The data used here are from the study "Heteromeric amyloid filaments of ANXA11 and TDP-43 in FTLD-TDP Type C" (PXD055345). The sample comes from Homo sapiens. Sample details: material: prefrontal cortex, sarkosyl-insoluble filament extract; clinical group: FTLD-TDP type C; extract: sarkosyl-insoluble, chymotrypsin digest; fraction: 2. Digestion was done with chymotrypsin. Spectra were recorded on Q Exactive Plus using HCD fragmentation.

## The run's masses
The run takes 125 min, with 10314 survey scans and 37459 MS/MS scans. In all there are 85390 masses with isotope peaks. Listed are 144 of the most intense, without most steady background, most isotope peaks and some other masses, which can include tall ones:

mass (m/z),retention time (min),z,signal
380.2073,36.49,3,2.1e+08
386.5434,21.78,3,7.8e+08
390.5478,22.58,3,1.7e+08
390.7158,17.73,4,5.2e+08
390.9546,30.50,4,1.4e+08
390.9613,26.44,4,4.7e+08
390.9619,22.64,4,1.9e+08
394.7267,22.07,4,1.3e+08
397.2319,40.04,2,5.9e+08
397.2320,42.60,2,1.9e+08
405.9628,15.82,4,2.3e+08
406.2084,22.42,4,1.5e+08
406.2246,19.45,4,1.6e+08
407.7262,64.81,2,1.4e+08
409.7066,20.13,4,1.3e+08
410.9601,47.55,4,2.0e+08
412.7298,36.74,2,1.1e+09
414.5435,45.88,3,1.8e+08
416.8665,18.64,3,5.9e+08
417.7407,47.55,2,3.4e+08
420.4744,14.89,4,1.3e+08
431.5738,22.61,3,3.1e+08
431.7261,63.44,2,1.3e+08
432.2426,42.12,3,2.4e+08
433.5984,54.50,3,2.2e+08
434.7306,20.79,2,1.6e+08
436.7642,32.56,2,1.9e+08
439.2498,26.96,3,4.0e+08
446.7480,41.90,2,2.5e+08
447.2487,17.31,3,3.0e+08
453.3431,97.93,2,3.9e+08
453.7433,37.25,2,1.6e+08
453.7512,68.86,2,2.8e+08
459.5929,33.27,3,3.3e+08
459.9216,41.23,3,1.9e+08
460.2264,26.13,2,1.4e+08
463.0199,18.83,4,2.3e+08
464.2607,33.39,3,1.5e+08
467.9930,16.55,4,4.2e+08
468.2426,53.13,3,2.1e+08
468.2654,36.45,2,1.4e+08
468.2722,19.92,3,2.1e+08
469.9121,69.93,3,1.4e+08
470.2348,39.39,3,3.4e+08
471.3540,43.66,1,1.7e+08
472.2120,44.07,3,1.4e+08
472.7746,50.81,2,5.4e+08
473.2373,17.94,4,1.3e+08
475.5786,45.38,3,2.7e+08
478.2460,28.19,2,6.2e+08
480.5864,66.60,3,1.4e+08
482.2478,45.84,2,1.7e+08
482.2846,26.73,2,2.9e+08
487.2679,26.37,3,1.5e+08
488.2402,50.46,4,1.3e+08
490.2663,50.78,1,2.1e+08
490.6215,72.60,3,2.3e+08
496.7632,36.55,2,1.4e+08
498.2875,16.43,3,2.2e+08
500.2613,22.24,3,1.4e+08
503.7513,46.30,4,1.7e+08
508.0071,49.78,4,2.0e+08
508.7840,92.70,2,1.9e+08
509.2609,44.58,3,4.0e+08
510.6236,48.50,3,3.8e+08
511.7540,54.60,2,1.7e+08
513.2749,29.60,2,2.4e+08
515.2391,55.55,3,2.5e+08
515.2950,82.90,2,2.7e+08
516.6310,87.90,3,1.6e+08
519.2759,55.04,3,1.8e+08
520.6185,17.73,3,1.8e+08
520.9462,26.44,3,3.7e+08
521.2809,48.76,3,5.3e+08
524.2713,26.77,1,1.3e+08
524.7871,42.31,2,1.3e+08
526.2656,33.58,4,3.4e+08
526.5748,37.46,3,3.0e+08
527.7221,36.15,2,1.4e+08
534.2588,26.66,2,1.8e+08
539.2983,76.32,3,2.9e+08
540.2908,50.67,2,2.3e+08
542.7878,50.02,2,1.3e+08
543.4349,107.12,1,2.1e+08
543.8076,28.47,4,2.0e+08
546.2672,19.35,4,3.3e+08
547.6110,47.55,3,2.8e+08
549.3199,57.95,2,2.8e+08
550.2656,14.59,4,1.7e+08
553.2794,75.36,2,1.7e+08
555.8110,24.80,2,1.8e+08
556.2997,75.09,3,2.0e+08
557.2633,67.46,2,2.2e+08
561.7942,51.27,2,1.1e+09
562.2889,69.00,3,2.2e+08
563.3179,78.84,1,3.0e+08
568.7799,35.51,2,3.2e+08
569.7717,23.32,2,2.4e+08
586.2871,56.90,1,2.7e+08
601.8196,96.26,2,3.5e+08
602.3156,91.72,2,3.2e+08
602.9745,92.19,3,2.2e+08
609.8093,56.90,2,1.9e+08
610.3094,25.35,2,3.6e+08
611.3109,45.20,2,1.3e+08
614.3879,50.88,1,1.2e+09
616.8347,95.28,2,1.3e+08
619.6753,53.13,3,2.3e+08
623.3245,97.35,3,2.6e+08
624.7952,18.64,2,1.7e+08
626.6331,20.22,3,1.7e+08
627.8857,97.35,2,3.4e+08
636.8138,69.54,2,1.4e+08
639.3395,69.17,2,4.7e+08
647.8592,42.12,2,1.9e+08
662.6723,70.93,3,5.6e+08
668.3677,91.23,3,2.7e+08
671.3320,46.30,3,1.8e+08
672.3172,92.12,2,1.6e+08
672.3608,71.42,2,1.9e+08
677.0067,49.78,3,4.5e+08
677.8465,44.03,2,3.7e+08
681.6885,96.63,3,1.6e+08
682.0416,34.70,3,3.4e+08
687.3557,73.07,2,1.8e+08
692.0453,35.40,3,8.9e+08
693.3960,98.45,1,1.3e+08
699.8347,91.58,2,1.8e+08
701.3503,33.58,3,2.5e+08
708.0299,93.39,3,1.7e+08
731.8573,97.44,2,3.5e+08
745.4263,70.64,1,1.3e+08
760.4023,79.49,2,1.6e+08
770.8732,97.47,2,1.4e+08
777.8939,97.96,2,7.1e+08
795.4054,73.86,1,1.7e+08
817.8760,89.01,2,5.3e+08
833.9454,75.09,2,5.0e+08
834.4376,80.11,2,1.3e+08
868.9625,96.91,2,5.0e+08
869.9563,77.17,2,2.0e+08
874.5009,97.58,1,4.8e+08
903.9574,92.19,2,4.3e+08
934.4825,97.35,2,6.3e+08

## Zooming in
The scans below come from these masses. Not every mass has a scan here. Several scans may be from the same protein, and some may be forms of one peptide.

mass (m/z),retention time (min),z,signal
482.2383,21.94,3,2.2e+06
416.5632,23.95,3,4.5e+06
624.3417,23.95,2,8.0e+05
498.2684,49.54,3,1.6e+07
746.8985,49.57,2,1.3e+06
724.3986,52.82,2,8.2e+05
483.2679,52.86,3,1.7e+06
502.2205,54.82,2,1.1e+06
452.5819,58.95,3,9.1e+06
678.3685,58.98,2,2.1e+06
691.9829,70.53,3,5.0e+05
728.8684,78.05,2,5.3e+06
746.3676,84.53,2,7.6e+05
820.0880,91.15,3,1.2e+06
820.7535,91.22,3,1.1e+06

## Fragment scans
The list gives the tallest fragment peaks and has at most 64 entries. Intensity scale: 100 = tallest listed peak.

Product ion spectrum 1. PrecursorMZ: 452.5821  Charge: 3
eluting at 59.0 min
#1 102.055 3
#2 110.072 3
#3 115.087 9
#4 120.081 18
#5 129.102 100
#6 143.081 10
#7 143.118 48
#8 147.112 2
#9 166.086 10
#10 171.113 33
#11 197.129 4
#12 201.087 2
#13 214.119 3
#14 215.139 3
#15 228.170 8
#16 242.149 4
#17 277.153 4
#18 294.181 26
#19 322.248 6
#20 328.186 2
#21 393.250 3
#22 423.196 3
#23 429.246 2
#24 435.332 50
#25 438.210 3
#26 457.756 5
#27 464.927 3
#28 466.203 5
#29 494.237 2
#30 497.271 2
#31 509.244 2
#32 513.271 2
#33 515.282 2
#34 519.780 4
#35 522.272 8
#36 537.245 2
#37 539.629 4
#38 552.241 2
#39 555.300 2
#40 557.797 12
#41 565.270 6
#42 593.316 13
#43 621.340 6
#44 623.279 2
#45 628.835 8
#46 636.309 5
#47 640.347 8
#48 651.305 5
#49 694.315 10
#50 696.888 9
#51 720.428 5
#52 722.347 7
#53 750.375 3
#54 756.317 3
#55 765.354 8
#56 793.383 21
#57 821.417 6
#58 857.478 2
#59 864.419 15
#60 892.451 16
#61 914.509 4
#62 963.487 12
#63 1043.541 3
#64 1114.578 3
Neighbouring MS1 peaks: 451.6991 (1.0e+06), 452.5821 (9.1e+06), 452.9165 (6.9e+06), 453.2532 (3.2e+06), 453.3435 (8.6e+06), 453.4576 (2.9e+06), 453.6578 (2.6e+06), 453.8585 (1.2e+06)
Rank 1: VAAAEGHVEVVKF
Assignment confidence: near certain
Runners-up: none close
Ions assigned: y1 (166.086); y2 (294.181); y3 (393.250); y3++ (197.129); y6 (720.428); y7++ (429.246); y8 (914.509); y8++ (457.756); y9 (1043.541); y10 (1114.578); y10++ (557.797); y11++ (593.316); y12++ (628.835); b2 (171.113); b3 (242.149); b7 (636.309); b9 (864.419); b10 (963.487); y2-NH3 (277.153); y9-H2O++ (513.271); a2 (143.118); AA-CO internal (115.087); AA internal (143.081); AE internal (201.087); AAA internal (214.119); VK internal (228.170); VEV internal (328.186); EGHV internal (423.196); imm. E (102.055); imm. H (110.072); imm. F (120.081)

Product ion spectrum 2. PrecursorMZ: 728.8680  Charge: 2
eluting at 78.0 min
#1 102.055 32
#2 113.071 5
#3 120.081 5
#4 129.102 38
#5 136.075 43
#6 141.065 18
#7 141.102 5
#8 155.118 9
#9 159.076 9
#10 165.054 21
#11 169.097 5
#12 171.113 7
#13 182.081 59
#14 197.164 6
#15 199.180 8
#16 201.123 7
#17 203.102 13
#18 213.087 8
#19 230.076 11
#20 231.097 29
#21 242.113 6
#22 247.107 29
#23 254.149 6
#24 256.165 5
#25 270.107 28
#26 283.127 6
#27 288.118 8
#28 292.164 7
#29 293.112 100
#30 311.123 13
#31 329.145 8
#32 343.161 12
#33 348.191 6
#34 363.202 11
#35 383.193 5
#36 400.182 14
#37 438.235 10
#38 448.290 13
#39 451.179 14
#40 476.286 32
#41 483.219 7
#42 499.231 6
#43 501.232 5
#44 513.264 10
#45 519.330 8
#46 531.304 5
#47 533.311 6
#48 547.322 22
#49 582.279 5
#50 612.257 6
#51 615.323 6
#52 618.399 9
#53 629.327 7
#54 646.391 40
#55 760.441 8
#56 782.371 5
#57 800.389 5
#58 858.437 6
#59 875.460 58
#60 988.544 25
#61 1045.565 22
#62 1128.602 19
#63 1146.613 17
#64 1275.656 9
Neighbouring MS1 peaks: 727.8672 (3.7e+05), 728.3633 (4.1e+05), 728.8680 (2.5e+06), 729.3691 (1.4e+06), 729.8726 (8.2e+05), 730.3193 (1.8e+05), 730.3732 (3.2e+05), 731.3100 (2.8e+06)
Rank 1: KYAIAVNDLGTEY
Assignment confidence: near certain
Runners-up: none close
Ions assigned: y1 (182.081); y2 (311.123); y5 (582.279); b2 (292.164); b3 (363.202); b4 (476.286); b5 (547.322); b6 (646.391); b8 (875.460); b8++ (438.235); b9 (988.544); b10 (1045.565); b11 (1146.613); b12 (1275.656); y2-H2O (293.112); y4-H2O (451.179); b8-NH3 (858.437); b11-H2O (1128.602); b12-H2O++ (629.327); a4 (448.290); a5 (519.330); a6 (618.399); GT-H2O internal (141.065); GT internal (159.076); AV internal (171.113); TE-CO internal (203.102); TE-H2O internal (213.087); ND internal (230.076); TE internal (231.097); AIA internal (256.165); GTE-H2O internal (270.107); GTE internal (288.118); VND internal (329.145); NDL internal (343.161); YAI internal (348.191); AVND internal (400.182); imm. E (102.055); imm. Y (136.075)

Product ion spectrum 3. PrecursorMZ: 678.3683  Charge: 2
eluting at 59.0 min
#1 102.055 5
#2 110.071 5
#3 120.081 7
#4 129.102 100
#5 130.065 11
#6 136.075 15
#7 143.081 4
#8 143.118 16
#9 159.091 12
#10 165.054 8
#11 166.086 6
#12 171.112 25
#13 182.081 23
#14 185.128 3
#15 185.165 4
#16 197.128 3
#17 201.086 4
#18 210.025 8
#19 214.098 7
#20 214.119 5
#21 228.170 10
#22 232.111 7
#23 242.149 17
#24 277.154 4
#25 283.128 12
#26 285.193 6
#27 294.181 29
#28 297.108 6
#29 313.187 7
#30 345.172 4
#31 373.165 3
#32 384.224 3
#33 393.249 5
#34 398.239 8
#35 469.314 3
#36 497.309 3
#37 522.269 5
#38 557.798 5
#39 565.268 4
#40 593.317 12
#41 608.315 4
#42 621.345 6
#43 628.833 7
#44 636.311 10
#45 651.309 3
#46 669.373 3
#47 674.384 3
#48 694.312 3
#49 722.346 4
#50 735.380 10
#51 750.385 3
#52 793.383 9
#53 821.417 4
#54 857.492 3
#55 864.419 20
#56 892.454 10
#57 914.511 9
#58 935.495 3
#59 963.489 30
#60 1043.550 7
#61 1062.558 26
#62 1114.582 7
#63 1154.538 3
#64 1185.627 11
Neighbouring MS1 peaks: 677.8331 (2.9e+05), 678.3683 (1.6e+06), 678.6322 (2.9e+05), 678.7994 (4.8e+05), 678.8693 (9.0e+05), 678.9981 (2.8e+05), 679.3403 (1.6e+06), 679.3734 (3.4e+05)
Same neutral mass as scan 1, in a different charge state and at about the same time. Shared peaks include that scan's y2, y3, y8, y9, y10, y10++, y11++ and y12++.
Rank 1: VAAAEGHVEVVKF
Assignment confidence: near certain
Runners-up: none close
Ions assigned: y1 (166.086); y2 (294.181); y3 (393.249); y7 (857.492); y8 (914.511); y9 (1043.550); y10 (1114.582); y10++ (557.798); y11 (1185.627); y11++ (593.317); y12++ (628.833); b2 (171.112); b3 (242.149); b4 (313.187); b7 (636.311); b8 (735.380); b9 (864.419); b10 (963.489); b11 (1062.558); y2-NH3 (277.154); a2 (143.118); a4 (285.193); a7 (608.315); a10 (935.495); AA internal (143.081); AE internal (201.086); AAA internal (214.119); VK internal (228.170); imm. E (102.055); imm. H (110.071); imm. F (120.081)

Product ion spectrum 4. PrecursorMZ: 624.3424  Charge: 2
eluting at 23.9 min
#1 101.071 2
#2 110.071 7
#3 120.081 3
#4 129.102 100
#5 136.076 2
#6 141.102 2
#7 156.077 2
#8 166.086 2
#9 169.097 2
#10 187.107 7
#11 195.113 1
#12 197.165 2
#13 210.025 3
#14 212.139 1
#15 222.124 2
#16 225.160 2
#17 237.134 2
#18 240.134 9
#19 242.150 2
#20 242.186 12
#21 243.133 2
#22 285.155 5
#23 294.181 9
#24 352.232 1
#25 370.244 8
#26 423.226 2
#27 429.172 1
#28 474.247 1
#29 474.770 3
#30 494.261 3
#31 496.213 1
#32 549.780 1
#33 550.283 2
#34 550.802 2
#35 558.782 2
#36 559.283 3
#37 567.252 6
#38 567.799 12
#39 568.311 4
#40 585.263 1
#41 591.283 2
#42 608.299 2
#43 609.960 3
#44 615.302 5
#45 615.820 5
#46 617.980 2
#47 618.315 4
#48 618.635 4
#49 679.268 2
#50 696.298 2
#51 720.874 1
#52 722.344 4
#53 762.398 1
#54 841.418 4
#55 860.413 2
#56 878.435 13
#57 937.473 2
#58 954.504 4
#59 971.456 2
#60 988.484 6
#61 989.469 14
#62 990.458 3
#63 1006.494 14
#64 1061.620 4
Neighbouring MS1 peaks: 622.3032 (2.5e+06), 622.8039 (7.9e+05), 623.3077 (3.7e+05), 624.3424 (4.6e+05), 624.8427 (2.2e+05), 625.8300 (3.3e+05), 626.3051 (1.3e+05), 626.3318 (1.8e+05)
Rank 1: IKQGVNNAEKF
Assignment confidence: near certain
Runners-up: none close
Ions assigned: y1 (166.086); y2 (294.181); y3 (423.226); y4 (494.261); y5 (608.299); y6 (722.344); y8 (878.435); y9 (1006.494); y10++ (567.799); b2 (242.186); b3 (370.244); b9 (954.504); y5-NH3 (591.283); y9-H2O (988.484); y9-NH3 (989.469); y10-NH3++ (559.283); b2-NH3 (225.160); b3-H2O (352.232); b9-NH3 (937.473); QGV internal (285.155); NNAE internal (429.172); imm. Q (101.071); imm. F (120.081)

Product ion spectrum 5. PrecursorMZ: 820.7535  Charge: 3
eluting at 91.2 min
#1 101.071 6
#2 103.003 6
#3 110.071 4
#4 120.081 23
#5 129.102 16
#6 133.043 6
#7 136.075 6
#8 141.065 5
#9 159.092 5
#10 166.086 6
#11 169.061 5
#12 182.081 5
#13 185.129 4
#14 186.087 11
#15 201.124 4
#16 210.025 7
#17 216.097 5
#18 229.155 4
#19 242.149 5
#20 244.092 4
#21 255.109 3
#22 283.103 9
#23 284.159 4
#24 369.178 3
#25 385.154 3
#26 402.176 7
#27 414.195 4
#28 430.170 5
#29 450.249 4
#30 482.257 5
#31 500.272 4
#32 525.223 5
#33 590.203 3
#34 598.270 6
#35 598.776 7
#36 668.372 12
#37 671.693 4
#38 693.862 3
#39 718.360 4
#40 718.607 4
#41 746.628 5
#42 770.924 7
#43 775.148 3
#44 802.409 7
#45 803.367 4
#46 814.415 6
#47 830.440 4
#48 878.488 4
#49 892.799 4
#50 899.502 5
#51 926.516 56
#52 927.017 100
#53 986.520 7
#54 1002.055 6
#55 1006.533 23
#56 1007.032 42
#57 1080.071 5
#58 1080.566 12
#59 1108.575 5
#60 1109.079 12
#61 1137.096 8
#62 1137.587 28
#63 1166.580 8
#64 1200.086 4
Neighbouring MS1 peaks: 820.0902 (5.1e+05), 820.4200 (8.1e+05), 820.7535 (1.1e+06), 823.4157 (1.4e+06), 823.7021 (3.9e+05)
Rank 1: AN(+0.98)GGFC(+57.02)PITGERVLSPEAVRNTL via the M+1 peak
Assignment confidence: toss-up
Runners-up: ANGGFC(+57.02)PITGERVLSPEAVRNTL via the M+2 peak [toss-up]
Ions assigned for the first candidate: y8 (899.502); y8++ (450.249); y9 (986.520); y14++ (770.924); y17++ (926.516); y18++ (1006.533); y19++ (1080.071); y20++ (1108.575); y21++ (1137.096); b3 (244.092); b2-H2O (169.061); b4-H2O (283.103); b5-H2O (430.170); b6-H2O (590.203); a3 (216.097); p-H2O+++ (814.415); imm. F (120.081); imm. C(cam) (133.043); y17++ iso1 (927.017); y18++ iso1 (1007.032); y19++ iso1 (1080.566); y20++ iso1 (1109.079)

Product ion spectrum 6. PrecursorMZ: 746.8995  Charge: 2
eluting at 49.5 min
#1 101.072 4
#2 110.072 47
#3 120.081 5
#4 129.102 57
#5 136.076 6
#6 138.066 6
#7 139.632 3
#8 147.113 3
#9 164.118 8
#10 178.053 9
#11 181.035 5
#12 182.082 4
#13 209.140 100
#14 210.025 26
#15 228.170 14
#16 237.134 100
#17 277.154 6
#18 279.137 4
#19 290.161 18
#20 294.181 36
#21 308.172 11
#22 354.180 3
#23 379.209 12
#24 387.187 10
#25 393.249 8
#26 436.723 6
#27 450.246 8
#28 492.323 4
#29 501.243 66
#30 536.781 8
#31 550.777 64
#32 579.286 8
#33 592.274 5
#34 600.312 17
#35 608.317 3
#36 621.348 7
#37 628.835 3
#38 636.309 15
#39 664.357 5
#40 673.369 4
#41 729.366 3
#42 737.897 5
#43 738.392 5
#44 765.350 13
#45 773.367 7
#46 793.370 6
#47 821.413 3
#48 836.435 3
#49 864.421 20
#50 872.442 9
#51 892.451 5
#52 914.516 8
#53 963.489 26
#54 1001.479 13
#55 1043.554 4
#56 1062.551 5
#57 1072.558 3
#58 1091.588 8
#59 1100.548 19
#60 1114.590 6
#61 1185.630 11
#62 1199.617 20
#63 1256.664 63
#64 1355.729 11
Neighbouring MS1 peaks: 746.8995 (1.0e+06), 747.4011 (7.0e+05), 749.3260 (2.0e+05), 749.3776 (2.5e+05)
Compared with scan 1, the neutral mass is about 137.06 Da heavier. Recurring here: that scan's y2, y3, y8, y9, y10 and y12++. Moved by the same mass: that scan's b2 to 308.172 (b3 here), b3 to 379.209 (b4 here), b7 to 773.367 (b8 here), b9 to 1001.479 (b10 here), b10 to 1100.548 (b11 here).
Rank 1: HVAAAEGHVEVVKF
Assignment confidence: near certain
Runners-up: none close
Ions assigned: y2 (294.181); y3 (393.249); y4 (492.323); y8 (914.516); y9 (1043.554); y10 (1114.590); y11 (1185.630); y12 (1256.664); y12++ (628.835); y13 (1355.729); b2 (237.134); b3 (308.172); b4 (379.209); b5 (450.246); b6 (579.286); b7 (636.309); b8 (773.367); b8++ (387.187); b9 (872.442); b9++ (436.723); b10 (1001.479); b10++ (501.243); b11 (1100.548); b11++ (550.777); b12 (1199.617); b12++ (600.312); b13++ (664.357); y2-NH3 (277.154); b3-H2O (290.161); a2 (209.140); a7 (608.317); a11 (1072.558); p-H2O++ (737.897); p-NH3++ (738.392); VK internal (228.170); imm. H (110.072); imm. F (120.081)

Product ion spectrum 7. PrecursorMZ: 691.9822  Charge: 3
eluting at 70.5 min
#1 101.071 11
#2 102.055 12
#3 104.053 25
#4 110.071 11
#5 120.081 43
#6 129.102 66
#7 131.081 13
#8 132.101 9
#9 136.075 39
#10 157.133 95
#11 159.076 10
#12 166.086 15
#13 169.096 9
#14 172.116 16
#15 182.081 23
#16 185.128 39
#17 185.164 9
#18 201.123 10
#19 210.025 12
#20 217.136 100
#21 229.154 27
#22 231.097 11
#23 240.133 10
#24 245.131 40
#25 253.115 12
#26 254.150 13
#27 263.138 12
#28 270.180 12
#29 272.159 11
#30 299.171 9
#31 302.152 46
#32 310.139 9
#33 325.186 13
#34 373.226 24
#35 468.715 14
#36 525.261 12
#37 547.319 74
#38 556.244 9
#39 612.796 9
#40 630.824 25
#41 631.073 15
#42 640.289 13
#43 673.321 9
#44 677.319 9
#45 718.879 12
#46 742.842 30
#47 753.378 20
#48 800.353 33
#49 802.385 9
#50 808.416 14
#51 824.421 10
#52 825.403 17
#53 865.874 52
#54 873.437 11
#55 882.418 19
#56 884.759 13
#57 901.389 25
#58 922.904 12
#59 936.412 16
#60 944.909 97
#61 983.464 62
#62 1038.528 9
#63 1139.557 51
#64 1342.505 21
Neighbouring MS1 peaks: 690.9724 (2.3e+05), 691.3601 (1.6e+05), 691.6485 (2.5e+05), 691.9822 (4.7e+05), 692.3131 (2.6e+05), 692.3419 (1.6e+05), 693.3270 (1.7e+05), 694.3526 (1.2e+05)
Rank 1: ALSAMDMEQRDYDSRTAL via the M+1 peak
Assignment confidence: near certain
Runners-up: none close
Ions assigned: y1 (132.101); y5 (547.319); y7 (825.403); y10++ (612.796); y11++ (677.319); y12++ (742.842); y13++ (800.353); y14++ (865.874); y15++ (901.389); y16++ (944.909); b2 (185.128); b3 (272.159); b3-H2O (254.150); b4-H2O (325.186); a2 (157.133); imm. Q (101.071); imm. E (102.055); imm. M (104.053); imm. Y (136.075)

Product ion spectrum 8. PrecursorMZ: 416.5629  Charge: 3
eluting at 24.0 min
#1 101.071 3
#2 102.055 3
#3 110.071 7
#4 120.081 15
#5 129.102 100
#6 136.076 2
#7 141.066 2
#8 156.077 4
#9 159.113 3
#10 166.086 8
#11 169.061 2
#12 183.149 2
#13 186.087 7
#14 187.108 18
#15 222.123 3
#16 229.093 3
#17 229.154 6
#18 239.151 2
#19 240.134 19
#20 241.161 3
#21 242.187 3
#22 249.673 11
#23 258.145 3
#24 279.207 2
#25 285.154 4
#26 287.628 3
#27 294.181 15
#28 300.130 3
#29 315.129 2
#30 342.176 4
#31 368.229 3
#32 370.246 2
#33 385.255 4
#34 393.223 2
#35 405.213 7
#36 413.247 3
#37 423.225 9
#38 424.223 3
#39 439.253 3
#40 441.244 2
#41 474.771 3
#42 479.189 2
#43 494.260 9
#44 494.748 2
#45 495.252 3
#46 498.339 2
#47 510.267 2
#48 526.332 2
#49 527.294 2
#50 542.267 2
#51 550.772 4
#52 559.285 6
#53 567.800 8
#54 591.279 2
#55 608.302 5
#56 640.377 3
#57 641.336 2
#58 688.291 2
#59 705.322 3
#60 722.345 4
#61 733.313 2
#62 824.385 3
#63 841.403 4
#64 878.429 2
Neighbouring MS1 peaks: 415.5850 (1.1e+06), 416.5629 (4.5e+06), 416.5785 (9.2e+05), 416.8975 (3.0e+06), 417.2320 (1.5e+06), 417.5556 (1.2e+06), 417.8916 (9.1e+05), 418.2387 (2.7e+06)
The same neutral mass as scan 4, in a different charge state and at about the same time. Shared peaks include that scan's y1, y2, y3, y4, y5, y6, y8 and y10++.
Rank 1: IKQGVNNAEKF
Assignment confidence: near certain
Runners-up: none close
Ions assigned: y1 (166.086); y2 (294.181); y3 (423.225); y4 (494.260); y5 (608.302); y6 (722.345); y8 (878.429); y10++ (567.800); b2 (242.187); b3 (370.246); b5 (526.332); b6 (640.377); y3-H2O (405.213); y5-NH3 (591.279); y6-NH3 (705.322); y9-H2O++ (494.748); y10-NH3++ (559.285); a5 (498.339); QGV internal (285.154); NNA internal (300.130); NAE internal (315.129); KQGV internal (413.247); imm. Q (101.071); imm. E (102.055); imm. F (120.081); y9-H2O++ iso1 (495.252)

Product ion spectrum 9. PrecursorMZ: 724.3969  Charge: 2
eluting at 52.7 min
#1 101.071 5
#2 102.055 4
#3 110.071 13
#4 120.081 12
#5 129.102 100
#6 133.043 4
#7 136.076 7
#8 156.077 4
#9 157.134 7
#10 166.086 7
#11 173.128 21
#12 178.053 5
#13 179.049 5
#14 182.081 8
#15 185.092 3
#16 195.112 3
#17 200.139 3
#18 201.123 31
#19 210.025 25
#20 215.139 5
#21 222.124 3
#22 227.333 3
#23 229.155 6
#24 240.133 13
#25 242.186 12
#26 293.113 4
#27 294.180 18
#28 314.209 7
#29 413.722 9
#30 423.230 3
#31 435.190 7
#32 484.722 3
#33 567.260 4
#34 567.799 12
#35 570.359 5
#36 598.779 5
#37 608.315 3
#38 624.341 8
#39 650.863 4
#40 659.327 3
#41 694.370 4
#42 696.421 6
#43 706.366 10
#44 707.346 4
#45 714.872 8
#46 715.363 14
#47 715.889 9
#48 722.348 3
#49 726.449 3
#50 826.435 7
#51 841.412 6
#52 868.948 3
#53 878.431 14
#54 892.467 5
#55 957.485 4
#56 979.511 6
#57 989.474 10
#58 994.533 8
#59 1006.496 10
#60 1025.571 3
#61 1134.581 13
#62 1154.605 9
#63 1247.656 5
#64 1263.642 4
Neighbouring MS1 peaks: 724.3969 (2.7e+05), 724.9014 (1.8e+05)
Against scan 4, this peptide measures about 200.11 Da heavier. Recurring here: scan 4's y1, y2, y3, y6, y8, y9 and y10++. Moved by the same mass: scan 4's b3 to 570.359 (b5 here), b9 to 1154.605 (b11 here).
Rank 1: SLIKQGVNNAEKF
Assignment confidence: near certain
Runners-up: none close
Ions assigned: y1 (166.086); y2 (294.180); y3 (423.230); y5 (608.315); y6 (722.348); y8 (878.431); y9 (1006.496); y10 (1134.581); y10++ (567.799); y11 (1247.656); y11++ (624.341); b2 (201.123); b3 (314.209); b5 (570.359); b7 (726.449); b10 (1025.571); b11 (1154.605); y9-NH3 (989.474); a2 (173.128); p-NH3++ (715.889); imm. Q (101.071); imm. E (102.055); imm. F (120.081)

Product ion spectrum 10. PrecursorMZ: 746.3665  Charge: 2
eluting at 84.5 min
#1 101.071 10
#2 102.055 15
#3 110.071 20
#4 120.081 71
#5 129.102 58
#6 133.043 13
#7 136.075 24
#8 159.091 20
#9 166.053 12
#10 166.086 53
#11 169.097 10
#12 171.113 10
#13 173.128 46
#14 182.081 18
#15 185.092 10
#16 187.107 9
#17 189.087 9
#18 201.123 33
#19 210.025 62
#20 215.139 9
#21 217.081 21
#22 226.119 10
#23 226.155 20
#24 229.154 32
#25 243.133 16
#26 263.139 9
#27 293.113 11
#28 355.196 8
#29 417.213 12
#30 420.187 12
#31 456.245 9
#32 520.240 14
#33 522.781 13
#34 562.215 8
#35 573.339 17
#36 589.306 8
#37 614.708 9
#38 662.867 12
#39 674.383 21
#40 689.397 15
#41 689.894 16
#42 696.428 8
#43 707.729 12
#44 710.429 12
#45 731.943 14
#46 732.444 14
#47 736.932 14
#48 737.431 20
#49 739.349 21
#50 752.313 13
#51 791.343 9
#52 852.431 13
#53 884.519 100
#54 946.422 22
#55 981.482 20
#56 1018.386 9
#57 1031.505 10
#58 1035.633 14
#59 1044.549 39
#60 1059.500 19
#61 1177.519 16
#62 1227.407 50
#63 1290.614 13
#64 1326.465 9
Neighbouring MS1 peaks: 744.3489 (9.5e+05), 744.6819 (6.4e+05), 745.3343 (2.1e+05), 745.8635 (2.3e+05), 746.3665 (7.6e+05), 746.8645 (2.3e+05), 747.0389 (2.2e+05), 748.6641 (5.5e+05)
Rank 1: AN(+0.98)GGFC(+57.02)PITGERVL
Assignment confidence: very likely
Runners-up: none close
Ions assigned: y5 (573.339); y6 (674.383); y8 (884.519); y9 (1044.549); y9++ (522.781); imm. E (102.055); imm. F (120.081); imm. C(cam) (133.043)

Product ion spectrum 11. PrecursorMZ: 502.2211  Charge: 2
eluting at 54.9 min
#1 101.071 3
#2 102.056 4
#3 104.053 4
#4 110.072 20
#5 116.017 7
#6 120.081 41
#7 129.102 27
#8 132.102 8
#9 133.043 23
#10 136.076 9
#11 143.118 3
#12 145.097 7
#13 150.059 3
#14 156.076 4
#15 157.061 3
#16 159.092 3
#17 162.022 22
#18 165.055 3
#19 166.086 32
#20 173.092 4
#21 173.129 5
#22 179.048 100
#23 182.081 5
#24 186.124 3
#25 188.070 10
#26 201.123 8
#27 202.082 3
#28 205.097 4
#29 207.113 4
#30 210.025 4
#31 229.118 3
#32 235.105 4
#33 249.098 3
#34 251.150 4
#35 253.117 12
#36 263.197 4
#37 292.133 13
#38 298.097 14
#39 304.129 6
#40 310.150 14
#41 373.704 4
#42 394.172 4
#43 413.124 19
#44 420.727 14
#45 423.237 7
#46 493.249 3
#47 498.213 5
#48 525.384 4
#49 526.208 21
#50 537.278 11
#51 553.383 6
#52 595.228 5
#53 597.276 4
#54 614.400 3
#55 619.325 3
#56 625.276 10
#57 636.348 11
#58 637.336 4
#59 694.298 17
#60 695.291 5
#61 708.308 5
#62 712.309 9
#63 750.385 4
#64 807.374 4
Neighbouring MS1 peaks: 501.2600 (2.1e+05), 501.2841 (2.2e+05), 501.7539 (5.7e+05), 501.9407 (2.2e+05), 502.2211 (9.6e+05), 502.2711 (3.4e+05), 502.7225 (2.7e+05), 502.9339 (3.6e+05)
Rank 1: C(+57.02)HDLVSLC(+57.02)
Assignment confidence: near certain
Runners-up: none close
Ions assigned: y1 (179.048); y2 (292.133); b2 (298.097); b3 (413.124); b4 (526.208); b5 (625.276); b6 (712.309); b6-H2O (694.298); a1 (133.043); a4 (498.213); imm. H (110.072)

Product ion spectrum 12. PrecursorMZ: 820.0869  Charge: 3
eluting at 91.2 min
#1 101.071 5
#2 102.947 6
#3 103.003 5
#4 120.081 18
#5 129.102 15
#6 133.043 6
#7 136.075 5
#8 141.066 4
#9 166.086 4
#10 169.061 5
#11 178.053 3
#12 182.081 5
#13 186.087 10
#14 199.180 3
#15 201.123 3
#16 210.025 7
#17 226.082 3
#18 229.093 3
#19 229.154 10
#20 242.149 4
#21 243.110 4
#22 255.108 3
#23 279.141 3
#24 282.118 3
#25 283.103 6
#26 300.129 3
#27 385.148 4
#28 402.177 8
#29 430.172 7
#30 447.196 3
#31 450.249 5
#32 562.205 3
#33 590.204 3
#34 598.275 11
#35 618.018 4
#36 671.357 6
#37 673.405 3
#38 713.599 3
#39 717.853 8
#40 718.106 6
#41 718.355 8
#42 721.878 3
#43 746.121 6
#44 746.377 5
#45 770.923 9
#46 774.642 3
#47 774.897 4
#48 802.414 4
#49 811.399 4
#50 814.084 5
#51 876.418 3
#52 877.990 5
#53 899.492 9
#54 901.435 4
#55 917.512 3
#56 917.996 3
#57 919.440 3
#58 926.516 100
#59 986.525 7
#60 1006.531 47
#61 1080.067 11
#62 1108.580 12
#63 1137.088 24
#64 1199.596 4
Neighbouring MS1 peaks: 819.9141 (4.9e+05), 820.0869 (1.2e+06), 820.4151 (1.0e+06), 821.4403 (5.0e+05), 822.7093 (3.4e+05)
Rank 1: ANGGFC(+57.02)PITGERVLSPEAVRNTL
Assignment confidence: very likely
Runners-up: none close
Ions assigned: y8 (899.492); y8++ (450.249); y9 (986.525); y14++ (770.923); y16++ (877.990); y17++ (926.516); y18++ (1006.531); y19++ (1080.067); y20++ (1108.580); y21++ (1137.088); b2 (186.087); b3 (243.110); b4 (300.129); b5 (447.196); y17-H2O++ (917.512); y17-NH3++ (917.996); b2-NH3 (169.061); b3-NH3 (226.082); b4-H2O (282.118); b4-NH3 (283.103); b5-NH3 (430.172); b6-NH3 (590.204); p-H2O+++ (814.084); LS internal (201.123); NGG internal (229.093); imm. F (120.081); imm. C(cam) (133.043)

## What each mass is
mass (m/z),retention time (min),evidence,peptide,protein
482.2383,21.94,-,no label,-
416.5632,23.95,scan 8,IKQGVNNAEKF,GLS
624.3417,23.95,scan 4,IKQGVNNAEKF,GLS
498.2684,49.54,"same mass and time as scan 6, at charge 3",HVAAAEGHVEVVKF,GLS
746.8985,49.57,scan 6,HVAAAEGHVEVVKF,GLS
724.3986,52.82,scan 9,SLIKQGVNNAEKF,GLS
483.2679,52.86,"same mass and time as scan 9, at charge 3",SLIKQGVNNAEKF,GLS
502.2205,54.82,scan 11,C(+57.02)HDLVSLC(+57.02),GLS
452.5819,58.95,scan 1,VAAAEGHVEVVKF,GLS
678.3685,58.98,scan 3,VAAAEGHVEVVKF,GLS
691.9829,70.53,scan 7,ALSAMDMEQRDYDSRTAL via the M+1 peak,GLS
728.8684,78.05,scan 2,KYAIAVNDLGTEY,GLS
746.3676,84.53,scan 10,AN(+0.98)GGFC(+57.02)PITGERVL,GLS
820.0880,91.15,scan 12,ANGGFC(+57.02)PITGERVLSPEAVRNTL,GLS
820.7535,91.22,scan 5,AN(+0.98)GGFC(+57.02)PITGERVLSPEAVRNTL via the M+1 peak (uncertain),GLS

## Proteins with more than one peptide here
- Scans 1, 2, 3, 4, 5, 6, 7, 8, 9, 10, 11 and 12: 9 peptides of Glutaminase kidney isoform, mitochondrial (GLS, O94925). These scans cover residues 292-304, 343-355, 435-457, 518-525 and 573-604 of its 669 residues.